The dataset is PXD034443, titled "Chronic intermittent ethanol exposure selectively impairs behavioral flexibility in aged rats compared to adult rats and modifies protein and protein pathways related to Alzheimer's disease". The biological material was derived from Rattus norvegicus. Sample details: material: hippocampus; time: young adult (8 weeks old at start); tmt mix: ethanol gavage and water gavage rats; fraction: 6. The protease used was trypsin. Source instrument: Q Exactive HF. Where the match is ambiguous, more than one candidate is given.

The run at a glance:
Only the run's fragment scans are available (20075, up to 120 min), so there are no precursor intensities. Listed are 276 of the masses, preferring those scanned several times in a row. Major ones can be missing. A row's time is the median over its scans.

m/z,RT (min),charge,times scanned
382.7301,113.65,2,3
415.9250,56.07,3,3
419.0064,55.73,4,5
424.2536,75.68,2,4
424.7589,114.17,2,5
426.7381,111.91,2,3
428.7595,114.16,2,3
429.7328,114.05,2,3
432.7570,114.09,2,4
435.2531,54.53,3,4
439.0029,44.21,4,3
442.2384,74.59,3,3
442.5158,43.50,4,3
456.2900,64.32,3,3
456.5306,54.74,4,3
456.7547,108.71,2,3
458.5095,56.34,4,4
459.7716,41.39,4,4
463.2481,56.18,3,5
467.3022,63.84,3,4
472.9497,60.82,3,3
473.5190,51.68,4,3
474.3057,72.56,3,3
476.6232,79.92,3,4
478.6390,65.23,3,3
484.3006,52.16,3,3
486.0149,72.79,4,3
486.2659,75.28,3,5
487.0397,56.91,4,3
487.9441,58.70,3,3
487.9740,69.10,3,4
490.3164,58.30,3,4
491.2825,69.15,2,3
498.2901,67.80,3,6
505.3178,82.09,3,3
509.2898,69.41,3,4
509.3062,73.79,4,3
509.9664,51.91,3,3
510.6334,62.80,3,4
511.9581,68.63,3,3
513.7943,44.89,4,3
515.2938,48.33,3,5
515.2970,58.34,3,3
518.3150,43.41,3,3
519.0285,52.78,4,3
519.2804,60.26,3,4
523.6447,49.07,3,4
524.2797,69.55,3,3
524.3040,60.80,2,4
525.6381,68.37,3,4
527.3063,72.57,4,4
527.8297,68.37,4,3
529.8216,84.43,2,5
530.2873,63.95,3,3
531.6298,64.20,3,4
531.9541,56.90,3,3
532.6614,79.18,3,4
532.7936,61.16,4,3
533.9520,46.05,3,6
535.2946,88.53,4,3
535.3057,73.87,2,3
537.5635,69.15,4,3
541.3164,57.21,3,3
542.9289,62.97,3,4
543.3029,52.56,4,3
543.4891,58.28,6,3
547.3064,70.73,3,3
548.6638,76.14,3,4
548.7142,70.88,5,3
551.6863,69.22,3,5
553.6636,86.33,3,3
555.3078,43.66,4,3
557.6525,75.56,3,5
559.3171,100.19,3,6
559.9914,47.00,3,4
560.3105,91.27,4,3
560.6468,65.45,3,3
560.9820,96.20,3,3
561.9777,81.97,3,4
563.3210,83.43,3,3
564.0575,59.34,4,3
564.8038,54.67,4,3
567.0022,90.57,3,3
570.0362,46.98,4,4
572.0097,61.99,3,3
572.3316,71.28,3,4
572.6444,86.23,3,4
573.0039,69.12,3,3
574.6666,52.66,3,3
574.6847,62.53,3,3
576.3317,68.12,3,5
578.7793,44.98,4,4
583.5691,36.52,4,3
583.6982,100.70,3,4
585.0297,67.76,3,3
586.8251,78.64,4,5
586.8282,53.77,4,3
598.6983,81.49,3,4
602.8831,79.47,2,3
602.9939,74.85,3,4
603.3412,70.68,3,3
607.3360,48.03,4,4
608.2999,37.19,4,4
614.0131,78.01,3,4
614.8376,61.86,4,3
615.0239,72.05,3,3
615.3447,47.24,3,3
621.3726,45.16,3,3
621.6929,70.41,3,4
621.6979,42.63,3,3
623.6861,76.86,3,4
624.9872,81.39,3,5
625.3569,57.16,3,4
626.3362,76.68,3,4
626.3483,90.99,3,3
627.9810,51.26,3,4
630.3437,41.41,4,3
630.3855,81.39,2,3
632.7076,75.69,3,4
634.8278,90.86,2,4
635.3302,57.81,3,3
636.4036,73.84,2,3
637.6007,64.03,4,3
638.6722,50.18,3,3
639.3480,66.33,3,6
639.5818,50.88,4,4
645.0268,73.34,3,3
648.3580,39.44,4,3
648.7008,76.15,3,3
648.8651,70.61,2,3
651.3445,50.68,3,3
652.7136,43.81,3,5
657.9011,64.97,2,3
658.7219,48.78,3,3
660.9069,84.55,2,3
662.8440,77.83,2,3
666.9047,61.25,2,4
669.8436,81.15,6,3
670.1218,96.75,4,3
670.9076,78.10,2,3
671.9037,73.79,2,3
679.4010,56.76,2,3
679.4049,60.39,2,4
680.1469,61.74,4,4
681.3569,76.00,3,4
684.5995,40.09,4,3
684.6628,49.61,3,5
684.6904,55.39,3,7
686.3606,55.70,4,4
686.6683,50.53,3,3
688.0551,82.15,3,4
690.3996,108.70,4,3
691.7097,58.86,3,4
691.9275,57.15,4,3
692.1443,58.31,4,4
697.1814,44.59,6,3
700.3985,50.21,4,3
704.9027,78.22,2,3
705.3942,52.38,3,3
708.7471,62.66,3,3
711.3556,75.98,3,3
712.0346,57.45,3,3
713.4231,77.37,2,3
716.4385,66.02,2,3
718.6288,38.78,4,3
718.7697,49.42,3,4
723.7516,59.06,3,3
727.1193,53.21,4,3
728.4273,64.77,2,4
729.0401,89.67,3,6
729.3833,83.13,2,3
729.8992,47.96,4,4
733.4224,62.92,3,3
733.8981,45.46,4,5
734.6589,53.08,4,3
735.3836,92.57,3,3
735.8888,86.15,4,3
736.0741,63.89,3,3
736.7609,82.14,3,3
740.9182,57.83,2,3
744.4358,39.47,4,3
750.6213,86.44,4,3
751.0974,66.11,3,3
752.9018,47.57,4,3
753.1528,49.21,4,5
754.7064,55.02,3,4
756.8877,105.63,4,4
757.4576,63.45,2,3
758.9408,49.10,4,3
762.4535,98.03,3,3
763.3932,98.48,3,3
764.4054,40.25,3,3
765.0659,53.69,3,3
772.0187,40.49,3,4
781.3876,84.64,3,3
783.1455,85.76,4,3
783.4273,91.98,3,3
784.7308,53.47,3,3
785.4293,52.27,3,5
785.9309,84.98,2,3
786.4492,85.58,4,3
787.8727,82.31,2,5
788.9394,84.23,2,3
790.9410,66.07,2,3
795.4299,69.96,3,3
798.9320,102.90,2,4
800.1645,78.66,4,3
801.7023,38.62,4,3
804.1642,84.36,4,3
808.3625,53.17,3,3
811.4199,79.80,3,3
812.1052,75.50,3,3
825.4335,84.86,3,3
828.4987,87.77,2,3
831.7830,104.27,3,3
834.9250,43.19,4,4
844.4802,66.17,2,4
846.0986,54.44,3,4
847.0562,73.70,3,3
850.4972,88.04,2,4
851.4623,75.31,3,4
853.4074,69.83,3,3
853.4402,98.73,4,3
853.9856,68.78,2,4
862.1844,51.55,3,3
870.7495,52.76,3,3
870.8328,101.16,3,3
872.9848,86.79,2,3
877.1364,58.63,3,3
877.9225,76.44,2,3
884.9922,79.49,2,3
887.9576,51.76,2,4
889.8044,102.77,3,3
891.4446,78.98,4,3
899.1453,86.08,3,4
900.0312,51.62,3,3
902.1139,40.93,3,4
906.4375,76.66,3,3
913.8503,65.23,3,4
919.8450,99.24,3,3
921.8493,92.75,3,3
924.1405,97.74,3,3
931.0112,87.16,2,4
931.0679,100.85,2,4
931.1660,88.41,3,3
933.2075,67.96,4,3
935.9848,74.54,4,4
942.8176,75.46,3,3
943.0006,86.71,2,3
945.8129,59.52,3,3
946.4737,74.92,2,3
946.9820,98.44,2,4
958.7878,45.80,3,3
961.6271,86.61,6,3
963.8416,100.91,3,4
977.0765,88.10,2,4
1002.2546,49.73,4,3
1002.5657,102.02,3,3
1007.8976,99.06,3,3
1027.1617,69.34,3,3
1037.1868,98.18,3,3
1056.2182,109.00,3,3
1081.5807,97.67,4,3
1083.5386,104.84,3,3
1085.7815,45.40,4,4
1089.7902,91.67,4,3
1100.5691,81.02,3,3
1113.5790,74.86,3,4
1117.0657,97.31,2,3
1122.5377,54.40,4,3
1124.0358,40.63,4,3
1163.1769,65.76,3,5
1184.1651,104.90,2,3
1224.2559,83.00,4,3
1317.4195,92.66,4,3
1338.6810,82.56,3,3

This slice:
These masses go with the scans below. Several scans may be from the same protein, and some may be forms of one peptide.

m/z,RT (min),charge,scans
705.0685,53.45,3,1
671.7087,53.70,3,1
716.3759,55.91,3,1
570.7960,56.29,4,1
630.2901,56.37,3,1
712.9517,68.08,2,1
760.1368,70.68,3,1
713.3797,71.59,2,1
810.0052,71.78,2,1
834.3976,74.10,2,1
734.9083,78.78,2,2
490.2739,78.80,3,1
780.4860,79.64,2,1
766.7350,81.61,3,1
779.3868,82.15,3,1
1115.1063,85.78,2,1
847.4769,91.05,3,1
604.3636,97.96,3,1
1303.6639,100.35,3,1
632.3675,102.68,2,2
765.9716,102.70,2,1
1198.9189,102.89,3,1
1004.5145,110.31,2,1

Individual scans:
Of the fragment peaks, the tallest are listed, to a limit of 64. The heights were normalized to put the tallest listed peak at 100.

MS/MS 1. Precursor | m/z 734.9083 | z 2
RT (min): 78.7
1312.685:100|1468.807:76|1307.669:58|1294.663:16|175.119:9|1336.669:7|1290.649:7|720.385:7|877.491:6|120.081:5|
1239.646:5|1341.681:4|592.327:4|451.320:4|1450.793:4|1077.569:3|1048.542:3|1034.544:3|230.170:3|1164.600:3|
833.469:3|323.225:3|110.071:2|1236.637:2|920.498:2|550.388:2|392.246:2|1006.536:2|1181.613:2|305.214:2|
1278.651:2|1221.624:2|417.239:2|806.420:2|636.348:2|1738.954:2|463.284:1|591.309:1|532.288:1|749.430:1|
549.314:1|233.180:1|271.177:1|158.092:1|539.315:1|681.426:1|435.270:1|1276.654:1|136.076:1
Peptide candidates:
#1 (tmtpro)-SAEQLSNFLR | 0.99
Source protein: FRY microtubule binding protein (Fry, A0A096MKB4)
Ion assignments: 175.119 [y1]; 435.270 [y3]; 549.314 [y4]; 636.348 [y5]; 749.430 [y6]; 877.491 [y7]; 1006.536 [y8]; 1077.569 [y9]; 392.246 [b1]; 463.284 [b2]; 592.327 [b3]; 720.385 [b4]; 833.469 [b5]; 920.498 [b6]; 1034.544 [b7]; 1181.613 [b8]; 158.092 [y1-NH3]; 271.177 [y2-NH3]; 532.288 [y4-NH3]; 1468.807 [precursor]; 120.081 [Imm-F]; 305.214 [whole tag]

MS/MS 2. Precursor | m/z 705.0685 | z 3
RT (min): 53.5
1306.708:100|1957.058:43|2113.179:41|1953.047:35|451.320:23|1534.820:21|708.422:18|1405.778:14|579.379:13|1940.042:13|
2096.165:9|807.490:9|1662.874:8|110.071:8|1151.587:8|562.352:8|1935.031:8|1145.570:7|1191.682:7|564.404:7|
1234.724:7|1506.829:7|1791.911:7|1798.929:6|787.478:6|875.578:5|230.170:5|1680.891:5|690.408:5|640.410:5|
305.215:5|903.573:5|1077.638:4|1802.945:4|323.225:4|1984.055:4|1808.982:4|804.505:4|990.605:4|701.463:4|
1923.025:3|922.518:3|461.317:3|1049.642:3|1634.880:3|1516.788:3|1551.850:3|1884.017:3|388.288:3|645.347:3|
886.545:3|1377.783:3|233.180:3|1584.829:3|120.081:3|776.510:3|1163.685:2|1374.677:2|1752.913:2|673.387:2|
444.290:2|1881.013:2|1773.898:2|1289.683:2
Peptide candidates:
#1 (tmtpro)-RPVFVSSNDVEQK(tmtpro) | 0.99
Source protein: Zinc finger CCCH-type antiviral protein 1 (Zc3hav1, Q8K3Y6)
Ion assignments: 451.320 [y1]; 579.379 [y2]; 708.422 [y3]; 807.490 [y4]; 922.518 [y5]; 461.317 [b1]; 804.505 [b4]; 903.573 [b5]; 990.605 [b6]; 1077.638 [b7]; 1191.682 [b8]; 1306.708 [b9]; 1405.778 [b10]; 1534.820 [b11]; 1662.874 [b12]; 562.352 [y2-NH3]; 690.408 [y3-H2O]; 1634.880 [y12-H2O]; 640.410 [b3-NH3]; 787.478 [b4-NH3]; 886.545 [b5-NH3]; 1289.683 [b9-NH3]; 645.347 [b9-NH3++]; 776.510 [a4]; 875.578 [a5]; 1049.642 [a7]; 1163.685 [a8]; 1377.783 [a10]; 1506.829 [a11]; 2113.179 [precursor]; 120.081 [Imm-F]; 305.215 [whole tag]

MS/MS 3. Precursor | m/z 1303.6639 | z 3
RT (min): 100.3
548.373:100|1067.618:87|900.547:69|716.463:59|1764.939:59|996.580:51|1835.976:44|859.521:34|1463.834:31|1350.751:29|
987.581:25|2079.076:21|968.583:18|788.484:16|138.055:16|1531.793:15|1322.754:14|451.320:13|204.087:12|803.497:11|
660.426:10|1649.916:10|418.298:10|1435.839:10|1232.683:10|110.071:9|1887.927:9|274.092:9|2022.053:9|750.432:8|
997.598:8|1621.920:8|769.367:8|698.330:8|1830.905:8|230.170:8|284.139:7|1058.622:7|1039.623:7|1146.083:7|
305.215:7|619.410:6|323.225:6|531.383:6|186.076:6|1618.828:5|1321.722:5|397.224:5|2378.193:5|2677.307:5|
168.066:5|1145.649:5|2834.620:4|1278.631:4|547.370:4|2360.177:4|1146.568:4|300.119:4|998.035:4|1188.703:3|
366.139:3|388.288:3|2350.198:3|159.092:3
Peptide candidates:
#1 (tmtpro)-LLEQAHAPWLWDAWGPDSPSDSSASPSPAPK(tmtpro) | 0.99
Source protein: Centriole, cilia and spindle-associated protein (Ccsap, A0ABK0LGN9)
Ion assignments: 451.320 [y1]; 548.373 [y2]; 619.410 [y3]; 716.463 [y4]; 803.497 [y5]; 900.547 [y6]; 987.581 [y7]; 1058.622 [y8]; 1145.649 [y9]; 1232.683 [y10]; 1531.793 [y13]; 1618.828 [y14]; 1830.905 [y16]; 1887.927 [y17]; 418.298 [b1]; 531.383 [b2]; 660.426 [b3]; 788.484 [b4]; 859.521 [b5]; 996.580 [b6]; 1067.618 [b7]; 1350.751 [b9]; 1463.834 [b10]; 1649.916 [b11]; 1764.939 [b12]; 1835.976 [b13]; 2022.053 [b14]; 2079.076 [b15]; 1146.083 [b17++]; 2378.193 [b18]; 2677.307 [b21]; 2360.177 [b18-H2O]; 968.583 [a6]; 1039.623 [a7]; 1322.754 [a9]; 1435.839 [a10]; 1621.920 [a11]; 2350.198 [a18]; 284.139 [internal-PW]; 300.119 [internal-PDS]; 397.224 [internal-PWL]; 698.330 [internal-PWLWD]; 769.367 [internal-PWLWDA]; 110.071 [Imm-H]; 159.092 [Imm-W]; 305.215 [whole tag]

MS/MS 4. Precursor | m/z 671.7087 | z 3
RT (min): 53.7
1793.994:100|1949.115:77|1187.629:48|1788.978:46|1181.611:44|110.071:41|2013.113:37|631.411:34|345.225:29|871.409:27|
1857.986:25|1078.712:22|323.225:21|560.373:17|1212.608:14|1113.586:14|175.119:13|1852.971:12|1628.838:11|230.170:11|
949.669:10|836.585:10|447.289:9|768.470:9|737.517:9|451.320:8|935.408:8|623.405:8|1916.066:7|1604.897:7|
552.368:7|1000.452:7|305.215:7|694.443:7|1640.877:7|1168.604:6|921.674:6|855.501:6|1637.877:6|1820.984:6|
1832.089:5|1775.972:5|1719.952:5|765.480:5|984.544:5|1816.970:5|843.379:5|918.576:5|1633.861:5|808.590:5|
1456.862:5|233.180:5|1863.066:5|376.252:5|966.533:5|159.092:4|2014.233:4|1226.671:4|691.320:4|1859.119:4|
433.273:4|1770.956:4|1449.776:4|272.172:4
Peptide candidates:
#1 (tmtpro)-K(tmtpro)VIEPM(ox)AC(cam)DGLR | 0.90
Source protein: Plasma membrane calcium-transporting ATPase 2 (Atp2b2, P11506)
Ion assignments: 175.119 [y1]; 345.225 [y3]; 691.320 [y6]; 935.408 [y8]; 737.517 [b1]; 836.585 [b2]; 949.669 [b3]; 1078.712 [b4]; 871.409 [y8-CH4SO]; 1000.452 [y9-CH4SO]; 1212.608 [y11-CH4SO]; 1604.897 [b9-CH4SO]; 1820.984 [b11-H2O]; 808.590 [a2]; 921.674 [a3]; 2013.113 [precursor]; 305.215 [whole tag]

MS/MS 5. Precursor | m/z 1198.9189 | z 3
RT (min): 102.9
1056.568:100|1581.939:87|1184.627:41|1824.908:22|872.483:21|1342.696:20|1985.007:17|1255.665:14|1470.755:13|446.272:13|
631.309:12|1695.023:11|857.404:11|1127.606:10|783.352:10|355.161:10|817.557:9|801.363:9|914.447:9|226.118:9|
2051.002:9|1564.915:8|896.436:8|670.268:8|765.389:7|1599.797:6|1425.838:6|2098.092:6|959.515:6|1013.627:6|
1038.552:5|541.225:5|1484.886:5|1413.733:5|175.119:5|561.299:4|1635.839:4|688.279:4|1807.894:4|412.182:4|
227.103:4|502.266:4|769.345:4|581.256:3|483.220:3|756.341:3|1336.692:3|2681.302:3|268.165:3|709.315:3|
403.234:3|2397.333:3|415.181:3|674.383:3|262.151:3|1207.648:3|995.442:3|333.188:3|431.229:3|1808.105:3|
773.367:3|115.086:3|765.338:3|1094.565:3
Peptide candidates:
#1 EGSLGDELLPLGYAEPEPQEGASAGAPSPTLDLASR | 0.99
Source protein: Potassium channel tetramerization domain containing 12 (Kctd12, A0A8I5Y7I2)
Ion assignments: 175.119 [y1]; 262.151 [y2]; 333.188 [y3]; 446.272 [y4]; 561.299 [y5]; 674.383 [y6]; 872.483 [y8]; 959.515 [y9]; 1056.568 [y10]; 1127.606 [y11]; 1184.627 [y12]; 1255.665 [y13]; 1342.696 [y14]; 1413.733 [y15]; 1470.755 [y16]; 1599.797 [y17]; 1824.908 [y19]; 2051.002 [y21]; 2681.302 [y27]; 688.279 [b7]; 801.363 [b8]; 914.447 [b9]; 1038.552 [y10-H2O]; 1807.894 [y19-NH3]; 541.225 [b6-H2O]; 670.268 [b7-H2O]; 783.352 [b8-H2O]; 896.436 [b9-H2O]; 773.367 [a8]; 226.118 [internal-PQ]; 227.103 [internal-EP]; 268.165 [internal-PLG]; 355.161 [internal-EPQ]; 412.182 [internal-PQEG]; 415.181 [internal-LGDE]; 431.229 [internal-PLGY]; 483.220 [internal-PQEGA]; 502.266 [internal-PLGYA]; 581.256 [internal-PEPQE]; 631.309 [internal-PLGYAE]

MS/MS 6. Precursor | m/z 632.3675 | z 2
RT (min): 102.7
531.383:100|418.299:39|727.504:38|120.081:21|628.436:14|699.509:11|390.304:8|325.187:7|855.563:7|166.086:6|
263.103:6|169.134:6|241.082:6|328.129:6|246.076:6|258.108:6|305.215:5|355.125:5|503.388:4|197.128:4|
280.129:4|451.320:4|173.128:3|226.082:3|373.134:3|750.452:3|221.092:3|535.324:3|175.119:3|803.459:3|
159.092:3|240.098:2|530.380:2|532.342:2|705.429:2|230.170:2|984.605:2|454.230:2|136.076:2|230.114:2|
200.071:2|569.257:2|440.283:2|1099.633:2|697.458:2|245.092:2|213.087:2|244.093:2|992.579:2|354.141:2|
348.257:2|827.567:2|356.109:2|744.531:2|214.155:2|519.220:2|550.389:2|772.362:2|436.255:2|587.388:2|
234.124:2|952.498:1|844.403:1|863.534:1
Peptide candidates:
#1 (tmtpro)-LLPVQENF | 0.99
Source protein: Calretinin (Calb2, P47728) (or a close relative)
Ion assignments: 166.086 [y1]; 280.129 [y2]; 418.299 [b1]; 531.383 [b2]; 628.436 [b3]; 727.504 [b4]; 855.563 [b5]; 984.605 [b6]; 263.103 [y2-NH3]; 519.220 [y4-H2O]; 390.304 [a1]; 503.388 [a2]; 699.509 [a4]; 827.567 [a5]; 169.134 [internal-PV-CO]; 197.128 [internal-PV]; 226.082 [internal-EN-H2O]; 230.114 [internal-QE-CO]; 240.098 [internal-QE-H2O]; 244.093 [internal-EN]; 258.108 [internal-QE]; 325.187 [internal-PVQ]; 454.230 [internal-PVQE]; 120.081 [Imm-F]; 305.215 [whole tag]

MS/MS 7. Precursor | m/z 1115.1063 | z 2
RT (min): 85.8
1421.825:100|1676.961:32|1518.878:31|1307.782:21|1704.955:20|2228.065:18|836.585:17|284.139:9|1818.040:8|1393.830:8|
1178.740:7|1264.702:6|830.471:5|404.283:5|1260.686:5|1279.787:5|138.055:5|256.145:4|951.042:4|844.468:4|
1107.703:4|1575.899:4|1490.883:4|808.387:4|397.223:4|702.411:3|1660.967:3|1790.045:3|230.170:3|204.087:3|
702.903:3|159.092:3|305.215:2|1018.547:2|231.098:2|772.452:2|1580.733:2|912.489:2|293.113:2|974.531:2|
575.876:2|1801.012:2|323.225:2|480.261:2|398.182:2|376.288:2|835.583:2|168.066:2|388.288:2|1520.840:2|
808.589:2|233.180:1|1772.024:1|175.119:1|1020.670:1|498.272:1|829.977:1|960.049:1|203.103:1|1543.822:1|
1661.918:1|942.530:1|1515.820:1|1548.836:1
Peptide candidates:
#1 (tmtpro)-VK(tmtpro)PSSAENPWLTEY | 0.99
Source protein: Centriole, cilia and spindle-associated protein (Ccsap, A0ABK0LGN9)
Ion assignments: 808.387 [y6]; 404.283 [b1]; 836.585 [b2]; 1020.670 [b4]; 1107.703 [b5]; 1178.740 [b6]; 1307.782 [b7]; 1421.825 [b8]; 1518.878 [b9]; 1704.955 [b10]; 1818.040 [b11]; 960.049 [b12++]; 293.113 [y2-H2O]; 702.411 [b8-H2O++]; 702.903 [b8-NH3++]; 844.468 [b10-NH3++]; 1801.012 [b11-NH3]; 951.042 [b12-H2O++]; 376.288 [a1]; 808.589 [a2]; 1279.787 [a7]; 1393.830 [a8]; 1490.883 [a9]; 1676.961 [a10]; 1790.045 [a11]; 203.103 [internal-TE-CO]; 231.098 [internal-TE]; 256.145 [internal-PW-CO]; 284.139 [internal-PW]; 397.223 [internal-PWL]; 398.182 [internal-NPW]; 498.272 [internal-PWLT]; 159.092 [Imm-W]; 305.215 [whole tag]

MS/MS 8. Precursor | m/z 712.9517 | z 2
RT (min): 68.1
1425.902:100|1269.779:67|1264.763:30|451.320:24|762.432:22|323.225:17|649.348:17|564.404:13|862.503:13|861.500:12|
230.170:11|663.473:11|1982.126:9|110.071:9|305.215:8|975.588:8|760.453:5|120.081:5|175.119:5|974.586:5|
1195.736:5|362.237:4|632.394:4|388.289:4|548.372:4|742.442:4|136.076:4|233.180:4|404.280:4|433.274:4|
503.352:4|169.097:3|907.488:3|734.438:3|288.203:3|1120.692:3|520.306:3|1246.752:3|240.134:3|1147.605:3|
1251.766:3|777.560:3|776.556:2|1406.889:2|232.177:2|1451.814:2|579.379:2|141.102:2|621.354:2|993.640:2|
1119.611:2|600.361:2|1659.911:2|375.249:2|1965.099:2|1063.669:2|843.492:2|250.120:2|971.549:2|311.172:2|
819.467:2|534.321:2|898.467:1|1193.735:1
Peptide candidates:
#1 (tmtpro)-GASEIVLK(tmtpro) | 0.99
Source protein: Plasma membrane calcium-transporting ATPase 2 (Atp2b2, P11506)
Ion assignments: 451.320 [y1]; 564.404 [y2]; 663.473 [y3]; 776.556 [y4]; 1063.669 [y7]; 362.237 [b1]; 433.274 [b2]; 520.306 [b3]; 649.348 [b4]; 762.432 [b5]; 861.500 [b6]; 974.586 [b7]; 843.492 [b6-H2O]; 621.354 [a4]; 734.438 [a5]; 305.215 [whole tag]; 862.503 [b6 13C]

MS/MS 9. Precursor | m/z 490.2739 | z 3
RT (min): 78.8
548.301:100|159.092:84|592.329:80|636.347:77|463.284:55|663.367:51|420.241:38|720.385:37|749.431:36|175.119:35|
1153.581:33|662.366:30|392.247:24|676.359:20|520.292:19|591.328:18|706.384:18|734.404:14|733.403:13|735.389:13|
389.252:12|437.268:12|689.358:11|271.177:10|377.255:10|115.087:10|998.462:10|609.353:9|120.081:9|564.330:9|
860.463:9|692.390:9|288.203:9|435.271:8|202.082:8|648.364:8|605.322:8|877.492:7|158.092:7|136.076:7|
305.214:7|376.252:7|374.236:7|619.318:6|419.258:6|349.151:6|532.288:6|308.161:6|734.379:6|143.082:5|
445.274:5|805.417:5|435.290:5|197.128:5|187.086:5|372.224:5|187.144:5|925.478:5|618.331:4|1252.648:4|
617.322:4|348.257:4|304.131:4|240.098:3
The same neutral mass as scan 1, at another charge and at about the same time. The peaks in common include that scan's b2, b3, b4, y1, y3, y5, y6 and y7.
Peptide candidates:
#1 (tmtpro)-SAEQLSNFLR | 0.99
Source protein: FRY microtubule binding protein (Fry, A0A096MKB4)
Ion assignments: 175.119 [y1]; 288.203 [y2]; 435.271 [y3]; 636.347 [y5]; 749.431 [y6]; 877.492 [y7]; 392.247 [b1]; 463.284 [b2]; 592.329 [b3]; 720.385 [b4]; 158.092 [y1-NH3]; 271.177 [y2-NH3]; 532.288 [y4-NH3]; 618.331 [y5-H2O]; 619.318 [y5-NH3]; 860.463 [y7-NH3]; 445.274 [b2-H2O]; 435.290 [a2]; 564.330 [a3]; 692.390 [a4]; 202.082 [internal-SN]; 349.151 [internal-SNF]; 120.081 [Imm-F]; 305.214 [whole tag]
Likely also present: (tmtpro)-DQWAAAMTLR (3+, m/z 489.60): 389.252 [y3]; 520.292 [y4]; 548.301 [b2]; 591.328 [y5]; 662.366 [y6]; 733.403 [y7]; 734.379 [b3]; 805.417 [b4]

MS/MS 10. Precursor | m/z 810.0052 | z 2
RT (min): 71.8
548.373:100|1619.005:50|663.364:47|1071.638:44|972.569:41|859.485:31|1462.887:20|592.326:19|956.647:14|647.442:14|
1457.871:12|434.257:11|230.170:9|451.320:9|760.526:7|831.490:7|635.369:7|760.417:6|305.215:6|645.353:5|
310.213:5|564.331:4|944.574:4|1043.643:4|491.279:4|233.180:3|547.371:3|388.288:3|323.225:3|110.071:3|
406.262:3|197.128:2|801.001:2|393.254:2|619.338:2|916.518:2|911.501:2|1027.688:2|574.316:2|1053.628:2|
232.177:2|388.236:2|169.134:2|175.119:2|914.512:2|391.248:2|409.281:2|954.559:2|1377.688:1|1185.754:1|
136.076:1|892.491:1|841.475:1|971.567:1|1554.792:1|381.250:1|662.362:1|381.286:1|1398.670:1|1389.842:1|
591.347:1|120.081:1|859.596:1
Peptide candidates:
#1 (tmtpro)-EGTAPVLVPK(tmtpro) | 0.99
Source protein: Voltage-dependent N-type calcium channel subunit alpha-1B (Cacna1b, Q02294)
Ion assignments: 451.320 [y1]; 548.373 [y2]; 647.442 [y3]; 760.526 [y4]; 859.596 [y5]; 956.647 [y6]; 1027.688 [y7]; 1185.754 [y9]; 434.257 [b1]; 491.279 [b2]; 592.326 [b3]; 663.364 [b4]; 760.417 [b5]; 859.485 [b6]; 972.569 [b7]; 1071.638 [b8]; 574.316 [b3-H2O]; 645.353 [b4-H2O]; 841.475 [b6-H2O]; 954.559 [b7-H2O]; 1053.628 [b8-H2O]; 406.262 [a1]; 564.331 [a3]; 635.369 [a4]; 831.490 [a6]; 944.574 [a7]; 1043.643 [a8]; 801.001 [precursor-H2O++]; 1619.005 [precursor]; 169.134 [internal-PV-CO]; 197.128 [internal-PV]; 310.213 [internal-PVL]; 381.250 [internal-APVL]; 409.281 [internal-PVLV]; 305.215 [whole tag]

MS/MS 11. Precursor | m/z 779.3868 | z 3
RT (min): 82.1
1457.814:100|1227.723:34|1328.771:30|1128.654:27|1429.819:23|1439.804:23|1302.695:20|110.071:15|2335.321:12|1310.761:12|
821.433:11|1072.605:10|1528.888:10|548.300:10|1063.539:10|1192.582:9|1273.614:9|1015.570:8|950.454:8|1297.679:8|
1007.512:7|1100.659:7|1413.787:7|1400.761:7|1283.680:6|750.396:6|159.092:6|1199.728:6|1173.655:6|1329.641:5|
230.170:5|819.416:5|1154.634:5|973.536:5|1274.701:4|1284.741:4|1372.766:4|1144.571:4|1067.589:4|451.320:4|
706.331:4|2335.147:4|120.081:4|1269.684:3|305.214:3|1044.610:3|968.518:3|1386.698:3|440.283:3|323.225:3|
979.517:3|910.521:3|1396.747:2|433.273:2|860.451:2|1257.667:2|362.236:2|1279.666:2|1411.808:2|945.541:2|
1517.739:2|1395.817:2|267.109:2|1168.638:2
Peptide candidates:
#1 (tmtpro)-SATGEAWHEIMLSC(cam)LGNR | 0.90
Source protein: Voltage-dependent N-type calcium channel subunit alpha-1B (Cacna1b, Q02294)
Ion assignments: 706.331 [y6]; 819.416 [y7]; 950.454 [y8]; 1063.539 [y9]; 1192.582 [y10]; 1329.641 [y11]; 750.396 [b5]; 821.433 [b6]; 1007.512 [b7]; 1144.571 [b8]; 1273.614 [b9]; 1386.698 [b10]; 1517.739 [b11]; 979.517 [a7]; 110.071 [Imm-H]; 159.092 [Imm-W]; 305.214 [whole tag]

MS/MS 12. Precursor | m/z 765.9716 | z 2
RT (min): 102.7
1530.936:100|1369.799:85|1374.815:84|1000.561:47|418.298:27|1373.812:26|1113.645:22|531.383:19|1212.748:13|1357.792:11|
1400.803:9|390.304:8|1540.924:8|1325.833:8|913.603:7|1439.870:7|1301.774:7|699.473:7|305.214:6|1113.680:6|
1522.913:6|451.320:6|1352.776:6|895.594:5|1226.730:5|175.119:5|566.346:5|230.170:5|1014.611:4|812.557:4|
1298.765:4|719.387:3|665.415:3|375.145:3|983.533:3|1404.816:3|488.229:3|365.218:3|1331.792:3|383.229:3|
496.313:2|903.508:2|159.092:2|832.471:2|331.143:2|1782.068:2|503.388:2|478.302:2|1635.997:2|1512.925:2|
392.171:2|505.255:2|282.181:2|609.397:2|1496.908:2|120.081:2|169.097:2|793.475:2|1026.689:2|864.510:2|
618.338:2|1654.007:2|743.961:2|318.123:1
Peptide candidates:
#1 (tmtpro)-LLPAITILGC(cam)R | 0.99
Source protein: Mannose-1-phosphate guanylyltransferase regulatory subunit alpha (Gmppa, Q5XIC1)
Ion assignments: 175.119 [y1]; 392.171 [y3]; 505.255 [y4]; 618.338 [y5]; 719.387 [y6]; 832.471 [y7]; 903.508 [y8]; 1000.561 [y9]; 1113.645 [y10]; 418.298 [b1]; 531.383 [b2]; 699.473 [b4]; 812.557 [b5]; 913.603 [b6]; 1026.689 [b7]; 318.123 [y2-NH3]; 375.145 [y3-NH3]; 488.229 [y4-NH3]; 983.533 [y9-NH3]; 895.594 [b6-H2O]; 390.304 [a1]; 503.388 [a2]; 1530.936 [precursor]; 282.181 [internal-LPA]; 331.143 [internal-LGC(cam)]; 383.229 [internal-PAIT]; 496.313 [internal-PAITI]; 609.397 [internal-PAITIL]; 305.214 [whole tag]

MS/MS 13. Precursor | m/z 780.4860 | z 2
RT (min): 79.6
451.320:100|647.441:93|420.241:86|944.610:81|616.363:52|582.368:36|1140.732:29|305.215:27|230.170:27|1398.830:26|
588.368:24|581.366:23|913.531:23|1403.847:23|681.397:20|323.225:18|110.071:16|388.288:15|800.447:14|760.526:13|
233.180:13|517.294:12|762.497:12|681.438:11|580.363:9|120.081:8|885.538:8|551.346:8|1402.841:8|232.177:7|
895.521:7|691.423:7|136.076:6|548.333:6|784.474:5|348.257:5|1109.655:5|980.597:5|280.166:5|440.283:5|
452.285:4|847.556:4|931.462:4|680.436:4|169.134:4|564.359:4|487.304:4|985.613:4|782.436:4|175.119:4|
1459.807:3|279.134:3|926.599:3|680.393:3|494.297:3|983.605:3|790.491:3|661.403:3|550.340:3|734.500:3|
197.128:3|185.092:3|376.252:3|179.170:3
Peptide candidates:
#1 (tmtpro)-DPVPSLPVK(tmtpro) | 0.99
Source protein: NADH dehydrogenase [ubiquinone] 1 alpha subcomplex assembly factor 4 (Ndufaf4, Q9NQR8)
Ion assignments: 451.320 [y1]; 647.441 [y3]; 760.526 [y4]; 847.556 [y5]; 944.610 [y6]; 1140.732 [y8]; 420.241 [b1]; 517.294 [b2]; 616.363 [b3]; 800.447 [b5]; 913.531 [b6]; 1109.655 [b8]; 926.599 [y6-H2O]; 782.436 [b5-H2O]; 895.521 [b6-H2O]; 588.368 [a3]; 885.538 [a6]; 169.134 [internal-PV-CO]; 185.092 [internal-PS]; 197.128 [internal-PV]; 494.297 [internal-PVPSL]; 305.215 [whole tag]

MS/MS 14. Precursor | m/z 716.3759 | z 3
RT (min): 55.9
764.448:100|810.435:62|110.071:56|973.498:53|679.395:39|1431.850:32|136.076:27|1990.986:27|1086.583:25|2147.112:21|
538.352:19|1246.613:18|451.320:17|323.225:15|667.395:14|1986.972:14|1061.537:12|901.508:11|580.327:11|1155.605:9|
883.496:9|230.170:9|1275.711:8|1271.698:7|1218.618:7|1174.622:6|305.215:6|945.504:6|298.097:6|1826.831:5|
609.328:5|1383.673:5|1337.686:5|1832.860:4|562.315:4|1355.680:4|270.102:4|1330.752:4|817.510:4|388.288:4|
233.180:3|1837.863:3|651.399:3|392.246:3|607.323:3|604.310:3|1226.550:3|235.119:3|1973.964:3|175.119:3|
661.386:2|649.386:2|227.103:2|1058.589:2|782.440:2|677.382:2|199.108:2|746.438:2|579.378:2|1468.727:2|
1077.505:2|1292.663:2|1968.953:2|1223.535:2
Peptide candidates:
#1 (tmtpro)-SSTVMYIC(cam)HPESK(tmtpro) | 0.99
Source protein: Endoplasmic reticulum lectin (Erlec1, A6JQD3)
Ion assignments: 451.320 [y1]; 538.352 [y2]; 667.395 [y3]; 764.448 [y4]; 901.508 [y5]; 1061.537 [y6]; 1174.622 [y7]; 1337.686 [y8]; 1468.727 [y9]; 392.246 [b1]; 580.327 [b3]; 679.395 [b4]; 810.435 [b5]; 973.498 [b6]; 1086.583 [b7]; 1246.613 [b8]; 1383.673 [b9]; 649.386 [y3-H2O]; 746.438 [y4-H2O]; 883.496 [y5-H2O]; 562.315 [b3-H2O]; 661.386 [b4-H2O]; 651.399 [a4]; 782.440 [a5]; 945.504 [a6]; 1058.589 [a7]; 1218.618 [a8]; 1355.680 [a9]; 2147.112 [precursor]; 199.108 [internal-PE-CO]; 227.103 [internal-PE]; 235.119 [internal-HP]; 270.102 [internal-C(cam)H-CO]; 298.097 [internal-C(cam)H]; 110.071 [Imm-H]; 136.076 [Imm-Y]; 305.215 [whole tag]

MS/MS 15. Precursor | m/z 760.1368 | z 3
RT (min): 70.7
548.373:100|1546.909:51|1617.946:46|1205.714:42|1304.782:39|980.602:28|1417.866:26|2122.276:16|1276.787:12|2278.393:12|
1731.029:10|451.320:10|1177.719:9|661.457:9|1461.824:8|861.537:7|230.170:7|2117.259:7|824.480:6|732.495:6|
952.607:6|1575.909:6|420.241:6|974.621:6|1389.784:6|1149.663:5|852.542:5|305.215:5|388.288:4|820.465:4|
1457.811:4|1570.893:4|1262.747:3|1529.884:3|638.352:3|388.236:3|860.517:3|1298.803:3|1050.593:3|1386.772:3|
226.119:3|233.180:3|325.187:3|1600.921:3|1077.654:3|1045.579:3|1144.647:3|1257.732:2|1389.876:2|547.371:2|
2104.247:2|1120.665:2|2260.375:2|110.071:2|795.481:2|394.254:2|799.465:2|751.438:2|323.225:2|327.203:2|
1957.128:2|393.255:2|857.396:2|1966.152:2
Peptide candidates:
#1 (tmtpro)-DK(tmtpro)QPQVLEAIPK(tmtpro) | 0.99
Source protein: Glutamate-rich 5 (Erich5, F1M6T7)
Ion assignments: 451.320 [y1]; 548.373 [y2]; 661.457 [y3]; 732.495 [y4]; 861.537 [y5]; 974.621 [y6]; 1298.803 [y9]; 420.241 [b1]; 852.542 [b2]; 980.602 [b3]; 1077.654 [b4]; 1205.714 [b5]; 1304.782 [b6]; 1417.866 [b7]; 1546.909 [b8]; 1617.946 [b9]; 1731.029 [b10]; 1529.884 [b8-NH3]; 1600.921 [b9-NH3]; 952.607 [a3]; 1177.719 [a5]; 1276.787 [a6]; 1389.876 [a7]; 2278.393 [precursor]; 226.119 [internal-QP]; 325.187 [internal-PQV]; 638.352 [internal-PQVLEA]; 305.215 [whole tag]

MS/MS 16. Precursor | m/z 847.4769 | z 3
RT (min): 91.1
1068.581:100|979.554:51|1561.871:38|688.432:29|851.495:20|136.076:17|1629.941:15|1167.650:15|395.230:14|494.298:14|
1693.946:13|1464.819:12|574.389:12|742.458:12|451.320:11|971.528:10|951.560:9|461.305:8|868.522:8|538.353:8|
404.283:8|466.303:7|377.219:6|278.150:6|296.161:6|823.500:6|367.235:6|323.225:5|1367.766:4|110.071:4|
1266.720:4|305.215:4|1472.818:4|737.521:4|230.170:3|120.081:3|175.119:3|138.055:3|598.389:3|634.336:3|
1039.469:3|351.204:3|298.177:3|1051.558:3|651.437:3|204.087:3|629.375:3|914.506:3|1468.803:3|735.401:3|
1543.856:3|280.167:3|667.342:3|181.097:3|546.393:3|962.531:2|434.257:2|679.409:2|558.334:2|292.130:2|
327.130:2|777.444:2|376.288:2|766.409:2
Peptide candidates:
#1 (tmtpro)-VGINYQPPTVVPGGDLARVQR | 0.99
Source protein: Tubulin alpha-1C chain (Tuba1c, Q6AYZ1)
Ion assignments: 175.119 [y1]; 558.334 [y4]; 629.375 [y5]; 742.458 [y6]; 914.506 [y8]; 971.528 [y9]; 1068.581 [y10]; 1167.650 [y11]; 1266.720 [y12]; 1367.766 [y13]; 1464.819 [y14]; 1561.871 [y15]; 404.283 [b1]; 461.305 [b2]; 574.389 [b3]; 688.432 [b4]; 851.495 [b5]; 979.554 [b6]; 1472.818 [b11]; 1051.558 [y10-NH3]; 1543.856 [y15-H2O]; 962.531 [b6-NH3]; 376.288 [a1]; 546.393 [a3]; 823.500 [a5]; 278.150 [internal-PPT-H2O]; 292.130 [internal-YQ]; 296.161 [internal-PPT]; 298.177 [internal-PTV]; 327.130 [internal-PGGD]; 494.298 [internal-PPTVV]; 136.076 [Imm-Y]; 305.215 [whole tag]

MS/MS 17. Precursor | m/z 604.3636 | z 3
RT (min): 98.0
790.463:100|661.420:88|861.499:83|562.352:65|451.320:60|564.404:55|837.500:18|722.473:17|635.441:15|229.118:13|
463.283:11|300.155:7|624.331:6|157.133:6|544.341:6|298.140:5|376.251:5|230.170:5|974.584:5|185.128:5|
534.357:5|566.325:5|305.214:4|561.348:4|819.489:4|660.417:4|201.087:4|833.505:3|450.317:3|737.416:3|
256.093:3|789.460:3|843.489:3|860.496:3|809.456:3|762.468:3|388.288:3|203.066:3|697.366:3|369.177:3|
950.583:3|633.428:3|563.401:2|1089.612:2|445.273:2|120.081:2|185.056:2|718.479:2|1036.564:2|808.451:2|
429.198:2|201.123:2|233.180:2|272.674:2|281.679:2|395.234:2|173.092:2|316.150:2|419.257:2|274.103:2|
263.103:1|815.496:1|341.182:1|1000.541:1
Peptide candidates:
#1 (tmtpro)-ASVVEALDSALK(tmtpro) | 0.99
Source protein: Sorbin and SH3 domain-containing protein 2 (Sorbs2, O35413)
Ion assignments: 451.320 [y1]; 564.404 [y2]; 635.441 [y3]; 722.473 [y4]; 837.500 [y5]; 419.257 [y5++]; 950.583 [y6]; 376.251 [b1]; 463.283 [b2]; 562.352 [b3]; 661.420 [b4]; 790.463 [b5]; 861.499 [b6]; 974.584 [b7]; 1089.612 [b8]; 819.489 [y5-H2O]; 445.273 [b2-H2O]; 544.341 [b3-H2O]; 843.489 [b6-H2O]; 534.357 [a3]; 633.428 [a4]; 762.468 [a5]; 833.505 [a6]; 157.133 [internal-AL-CO]; 173.092 [internal-EA-CO]; 185.056 [internal-DS-H2O]; 185.128 [internal-AL]; 201.087 [internal-EA]; 201.123 [internal-VE-CO]; 203.066 [internal-DS]; 229.118 [internal-VE]; 256.093 [internal-DSA-H2O]; 274.103 [internal-DSA]; 298.140 [internal-LDS-H2O]; 300.155 [internal-VEA]; 316.150 [internal-LDS]; 429.198 [internal-EALD]; 305.214 [whole tag]

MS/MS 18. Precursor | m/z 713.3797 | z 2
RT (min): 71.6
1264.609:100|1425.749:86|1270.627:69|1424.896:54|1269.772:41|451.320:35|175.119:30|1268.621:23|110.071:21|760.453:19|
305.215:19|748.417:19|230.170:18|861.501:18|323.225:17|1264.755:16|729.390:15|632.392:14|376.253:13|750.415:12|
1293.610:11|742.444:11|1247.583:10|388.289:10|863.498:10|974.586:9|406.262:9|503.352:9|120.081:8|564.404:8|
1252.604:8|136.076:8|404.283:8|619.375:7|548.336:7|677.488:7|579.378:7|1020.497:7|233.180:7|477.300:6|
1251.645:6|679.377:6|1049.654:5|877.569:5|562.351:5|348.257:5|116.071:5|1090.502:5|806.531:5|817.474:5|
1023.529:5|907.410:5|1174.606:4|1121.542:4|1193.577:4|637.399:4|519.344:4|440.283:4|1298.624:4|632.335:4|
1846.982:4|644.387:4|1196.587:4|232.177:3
Peptide candidates:
#1 (tmtpro)-TLC(cam)ALC(cam)IDR | 0.90
Source protein: Prosaposin receptor GPR37 (Gpr37, Q9QYC6)
Ion assignments: 175.119 [y1]; 907.410 [y7]; 1020.497 [y8]; 406.262 [b1]; 519.344 [b2]; 679.377 [b3]; 750.415 [b4]; 863.498 [b5]; 1023.529 [b6]; 1251.645 [b8]; 1425.749 [precursor]; 305.215 [whole tag]

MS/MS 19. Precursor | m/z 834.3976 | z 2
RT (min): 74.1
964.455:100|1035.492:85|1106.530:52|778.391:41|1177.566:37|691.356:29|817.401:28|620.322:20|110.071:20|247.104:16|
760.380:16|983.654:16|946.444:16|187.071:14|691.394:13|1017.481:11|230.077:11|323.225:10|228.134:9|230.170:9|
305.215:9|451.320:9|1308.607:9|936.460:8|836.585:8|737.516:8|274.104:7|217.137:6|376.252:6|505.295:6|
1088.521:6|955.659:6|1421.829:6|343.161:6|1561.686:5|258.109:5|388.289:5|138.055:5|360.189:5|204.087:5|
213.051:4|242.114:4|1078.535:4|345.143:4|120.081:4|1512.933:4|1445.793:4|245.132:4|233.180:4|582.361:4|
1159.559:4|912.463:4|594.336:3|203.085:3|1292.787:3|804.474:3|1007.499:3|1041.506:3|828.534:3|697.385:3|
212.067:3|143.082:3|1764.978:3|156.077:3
Peptide candidates:
#1 (tmtpro)-AEDASGEAAAMLNN | 0.99
Source protein: Solute carrier family 12 member 5 (Slc12a5, Q63633)
Ion assignments: 247.104 [y2]; 360.189 [y3]; 376.252 [b1]; 505.295 [b2]; 620.322 [b3]; 691.356 [b4]; 778.391 [b5]; 964.455 [b7]; 1035.492 [b8]; 1106.530 [b9]; 1177.566 [b10]; 1308.607 [b11]; 230.077 [y2-NH3]; 343.161 [y3-NH3]; 760.380 [b5-H2O]; 817.401 [b6-H2O]; 946.444 [b7-H2O]; 1017.481 [b8-H2O]; 1088.521 [b9-H2O]; 1159.559 [b10-H2O]; 936.460 [a7]; 1007.499 [a8]; 1078.535 [a9]; 143.082 [internal-AA]; 187.071 [internal-DA]; 203.085 [internal-AM]; 217.137 [internal-ML-CO]; 228.134 [internal-LN]; 245.132 [internal-ML]; 258.109 [internal-GEA]; 274.104 [internal-DAS]; 345.143 [internal-ASGE]; 305.215 [whole tag]

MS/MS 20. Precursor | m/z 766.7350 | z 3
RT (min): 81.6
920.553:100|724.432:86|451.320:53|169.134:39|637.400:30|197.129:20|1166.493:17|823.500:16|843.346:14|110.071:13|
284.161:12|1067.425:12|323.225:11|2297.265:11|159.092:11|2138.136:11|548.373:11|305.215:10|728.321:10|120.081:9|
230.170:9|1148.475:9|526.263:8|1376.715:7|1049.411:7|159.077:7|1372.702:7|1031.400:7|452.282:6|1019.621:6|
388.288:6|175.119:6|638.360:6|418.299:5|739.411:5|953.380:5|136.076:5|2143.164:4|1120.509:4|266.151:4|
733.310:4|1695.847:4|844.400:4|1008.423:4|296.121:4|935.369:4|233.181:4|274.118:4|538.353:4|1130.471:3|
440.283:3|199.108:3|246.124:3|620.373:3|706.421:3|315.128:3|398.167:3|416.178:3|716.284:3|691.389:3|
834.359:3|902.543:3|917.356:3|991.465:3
Peptide candidates:
#1 SASSTSSGSNSNVLVPVSWK(tmtpro) | 0.99
Source protein: FRY microtubule binding protein (Fry, A0A096MKB4)
Ion assignments: 451.320 [y1]; 637.400 [y2]; 724.432 [y3]; 823.500 [y4]; 920.553 [y5]; 1019.621 [y6]; 159.077 [b2]; 953.380 [b11]; 1067.425 [b12]; 1166.493 [b13]; 620.373 [y2-NH3]; 706.421 [y3-H2O]; 902.543 [y5-H2O]; 315.128 [b4-H2O]; 416.178 [b5-H2O]; 935.369 [b11-H2O]; 1049.411 [b12-H2O]; 1148.475 [b13-H2O]; 169.134 [internal-VP-CO]; 197.129 [internal-VP]; 246.124 [internal-SW-CO]; 266.151 [internal-PVS-H2O]; 274.118 [internal-SW]; 284.161 [internal-PVS]; 159.092 [Imm-W]; 305.215 [whole tag]

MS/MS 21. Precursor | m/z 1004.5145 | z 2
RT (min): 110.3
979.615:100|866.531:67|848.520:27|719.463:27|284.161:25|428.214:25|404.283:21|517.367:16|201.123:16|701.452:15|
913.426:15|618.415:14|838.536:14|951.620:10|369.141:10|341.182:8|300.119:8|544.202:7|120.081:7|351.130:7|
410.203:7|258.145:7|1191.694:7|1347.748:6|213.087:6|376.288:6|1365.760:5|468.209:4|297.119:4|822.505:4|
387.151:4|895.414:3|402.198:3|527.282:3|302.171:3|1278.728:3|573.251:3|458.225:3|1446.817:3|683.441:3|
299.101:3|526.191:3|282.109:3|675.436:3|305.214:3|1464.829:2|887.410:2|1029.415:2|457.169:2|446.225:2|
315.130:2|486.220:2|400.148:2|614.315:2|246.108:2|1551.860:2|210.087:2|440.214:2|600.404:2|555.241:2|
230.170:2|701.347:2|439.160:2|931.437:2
Peptide candidates:
#1 (tmtpro)-VLTTFLPDSSVSGTS(ph)L | 0.98
Source protein: FRY microtubule binding protein (Fry, A0A096MKB4)
Ion assignments: 299.101 [y2]; 400.148 [y3]; 457.169 [y4]; 544.202 [y5]; 1029.415 [y10]; 404.283 [b1]; 517.367 [b2]; 618.415 [b3]; 719.463 [b4]; 866.531 [b5]; 979.615 [b6]; 1191.694 [b8]; 1278.728 [b9]; 1365.760 [b10]; 1464.829 [b11]; 1551.860 [b12]; 201.123 [y2-H3PO4]; 302.171 [y3-H3PO4]; 439.160 [y4-H2O]; 446.225 [y5-H3PO4]; 526.191 [y5-H2O]; 931.437 [y10-H3PO4]; 600.404 [b3-H2O]; 701.452 [b4-H2O]; 848.520 [b5-H2O]; 1347.748 [b10-H2O]; 1446.817 [b11-H2O]; 376.288 [a1]; 838.536 [a5]; 951.620 [a6]; 213.087 [internal-PD]; 246.108 [internal-SGT]; 282.109 [internal-PDS-H2O]; 300.119 [internal-PDS]; 387.151 [internal-PDSS]; 486.220 [internal-PDSSV]; 573.251 [internal-PDSSVS]; 120.081 [Imm-F]; 305.214 [whole tag]

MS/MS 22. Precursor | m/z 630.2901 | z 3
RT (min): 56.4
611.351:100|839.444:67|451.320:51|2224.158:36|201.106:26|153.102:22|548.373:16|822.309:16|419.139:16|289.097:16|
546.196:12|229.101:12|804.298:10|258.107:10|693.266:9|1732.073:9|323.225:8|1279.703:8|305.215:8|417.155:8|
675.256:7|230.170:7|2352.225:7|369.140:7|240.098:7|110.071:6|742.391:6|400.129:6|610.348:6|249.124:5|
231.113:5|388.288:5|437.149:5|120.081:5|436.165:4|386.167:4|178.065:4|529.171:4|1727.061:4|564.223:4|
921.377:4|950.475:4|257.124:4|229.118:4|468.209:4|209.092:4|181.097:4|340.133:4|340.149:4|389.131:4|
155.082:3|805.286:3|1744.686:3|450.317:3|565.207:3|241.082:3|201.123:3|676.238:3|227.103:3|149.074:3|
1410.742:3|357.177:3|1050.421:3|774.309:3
Peptide candidates:
#1 EFC(cam)QQEVEPMC(cam)K(tmtpro) | 0.99
Source protein: Ubiquitin thioesterase OTUB1 (Otub1, B2RYG6)
Ion assignments: 451.320 [y1]; 611.351 [y2]; 742.391 [y3]; 839.444 [y4]; 437.149 [b3]; 565.207 [b4]; 693.266 [b5]; 822.309 [b6]; 921.377 [b7]; 1050.421 [b8]; 950.475 [y5-H2O]; 419.139 [b3-H2O]; 675.256 [b5-H2O]; 676.238 [b5-NH3]; 804.298 [b6-H2O]; 805.286 [b6-NH3]; 249.124 [a2]; 201.106 [internal-PM-CO]; 201.123 [internal-EV-CO]; 209.092 [internal-EP-H2O]; 227.103 [internal-EP]; 229.101 [internal-PM]; 229.118 [internal-EV]; 240.098 [internal-QE-H2O]; 257.124 [internal-QQ]; 258.107 [internal-QE]; 289.097 [internal-C(cam)Q]; 357.177 [internal-QEV]; 386.167 [internal-QQE]; 389.131 [internal-PMC(cam)]; 417.155 [internal-C(cam)QQ]; 436.165 [internal-FC(cam)Q]; 546.196 [internal-C(cam)QQE]; 564.223 [internal-FC(cam)QQ]; 120.081 [Imm-F]; 305.215 [whole tag]

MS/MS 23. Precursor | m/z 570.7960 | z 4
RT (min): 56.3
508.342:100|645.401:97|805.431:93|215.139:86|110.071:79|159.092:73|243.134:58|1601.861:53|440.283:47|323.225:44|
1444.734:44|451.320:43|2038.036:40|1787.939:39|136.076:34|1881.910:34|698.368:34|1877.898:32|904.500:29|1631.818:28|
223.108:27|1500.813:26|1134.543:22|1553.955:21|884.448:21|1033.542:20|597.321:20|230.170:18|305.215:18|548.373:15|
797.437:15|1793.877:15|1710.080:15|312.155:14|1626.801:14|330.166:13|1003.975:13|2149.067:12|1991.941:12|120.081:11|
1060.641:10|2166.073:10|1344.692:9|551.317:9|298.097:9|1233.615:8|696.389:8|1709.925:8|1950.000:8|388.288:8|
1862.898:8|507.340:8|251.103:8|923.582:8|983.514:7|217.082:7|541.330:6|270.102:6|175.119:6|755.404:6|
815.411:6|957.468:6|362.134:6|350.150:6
Peptide candidates:
#1 (tmtpro)-IESYWTYEVC(cam)HGK(tmtpro) | 0.99
Source protein: Endoplasmic reticulum lectin (Erlec1, A6JQD3)
Ion assignments: 451.320 [y1]; 508.342 [y2]; 645.401 [y3]; 805.431 [y4]; 904.500 [y5]; 1033.542 [y6]; 797.437 [b4]; 983.514 [b5]; 110.071 [Imm-H]; 136.076 [Imm-Y]; 159.092 [Imm-W]; 305.215 [whole tag]

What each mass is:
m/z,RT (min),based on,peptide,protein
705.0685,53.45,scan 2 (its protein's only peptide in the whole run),(tmtpro)-RPVFVSSNDVEQK(tmtpro),Zc3hav1 (rests on one peptide)
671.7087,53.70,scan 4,(tmtpro)-K(tmtpro)VIEPM(ox)AC(cam)DGLR,Atp2b2
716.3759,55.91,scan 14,(tmtpro)-SSTVMYIC(cam)HPESK(tmtpro),Erlec1
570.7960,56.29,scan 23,(tmtpro)-IESYWTYEVC(cam)HGK(tmtpro),Erlec1
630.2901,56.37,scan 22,EFC(cam)QQEVEPMC(cam)K(tmtpro),Otub1
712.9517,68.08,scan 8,(tmtpro)-GASEIVLK(tmtpro),Atp2b2
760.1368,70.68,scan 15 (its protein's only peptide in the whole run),(tmtpro)-DK(tmtpro)QPQVLEAIPK(tmtpro),Erich5 (rests on one peptide)
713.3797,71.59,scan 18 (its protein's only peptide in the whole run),(tmtpro)-TLC(cam)ALC(cam)IDR,Gpr37 (rests on one peptide)
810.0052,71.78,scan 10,(tmtpro)-EGTAPVLVPK(tmtpro),Cacna1b
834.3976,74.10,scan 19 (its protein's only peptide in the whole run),(tmtpro)-AEDASGEAAAMLNN,Slc12a5 (rests on one peptide)
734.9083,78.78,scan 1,(tmtpro)-SAEQLSNFLR,Fry
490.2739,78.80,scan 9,(tmtpro)-SAEQLSNFLR,Fry
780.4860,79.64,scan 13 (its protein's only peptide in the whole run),(tmtpro)-DPVPSLPVK(tmtpro),Ndufaf4 (rests on one peptide)
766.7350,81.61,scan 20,SASSTSSGSNSNVLVPVSWK(tmtpro),Fry
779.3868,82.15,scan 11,(tmtpro)-SATGEAWHEIMLSC(cam)LGNR,Cacna1b
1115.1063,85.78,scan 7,(tmtpro)-VK(tmtpro)PSSAENPWLTEY,Ccsap
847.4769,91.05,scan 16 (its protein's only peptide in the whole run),(tmtpro)-VGINYQPPTVVPGGDLARVQR,Tuba1c (rests on one peptide)
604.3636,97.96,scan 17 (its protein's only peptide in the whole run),(tmtpro)-ASVVEALDSALK(tmtpro),Sorbs2 (rests on one peptide)
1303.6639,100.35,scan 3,(tmtpro)-LLEQAHAPWLWDAWGPDSPSDSSASPSPAPK(tmtpro),Ccsap
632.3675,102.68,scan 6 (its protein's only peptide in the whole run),(tmtpro)-LLPVQENF,Calb2 (or a close relative) (rests on one peptide)
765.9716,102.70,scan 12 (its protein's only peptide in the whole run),(tmtpro)-LLPAITILGC(cam)R,Gmppa (rests on one peptide)
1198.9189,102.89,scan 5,EGSLGDELLPLGYAEPEPQEGASAGAPSPTLDLASR,Kctd12
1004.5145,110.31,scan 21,(tmtpro)-VLTTFLPDSSVSGTS(ph)L,Fry

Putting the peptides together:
- Scans 1, 9, 20 and 21: 3 peptides of FRY microtubule binding protein (Fry, A0A096MKB4). These scans cover residues 1866-1875, 2409-2428 and 3041-3056 of its 3056 residues.
- Scans 3 and 7: 2 peptides of Centriole, cilia and spindle-associated protein (Ccsap, A0ABK0LGN9). These scans cover residues 134-164 and 326-339 of its 347 residues.
- Scans 4 and 8: 2 peptides of Plasma membrane calcium-transporting ATPase 2 (Atp2b2, P11506). These scans cover residues 626-633 and 659-670 of its 1243 residues.
- Scans 10 and 11: 2 peptides of Voltage-dependent N-type calcium channel subunit alpha-1B (Cacna1b, Q02294). These scans cover residues 948-957 and 1651-1668 of its 2336 residues.
- Scans 14 and 23: 2 peptides of Endoplasmic reticulum lectin (Erlec1, A6JQD3). These scans cover residues 117-129 and 207-219 of its 482 residues.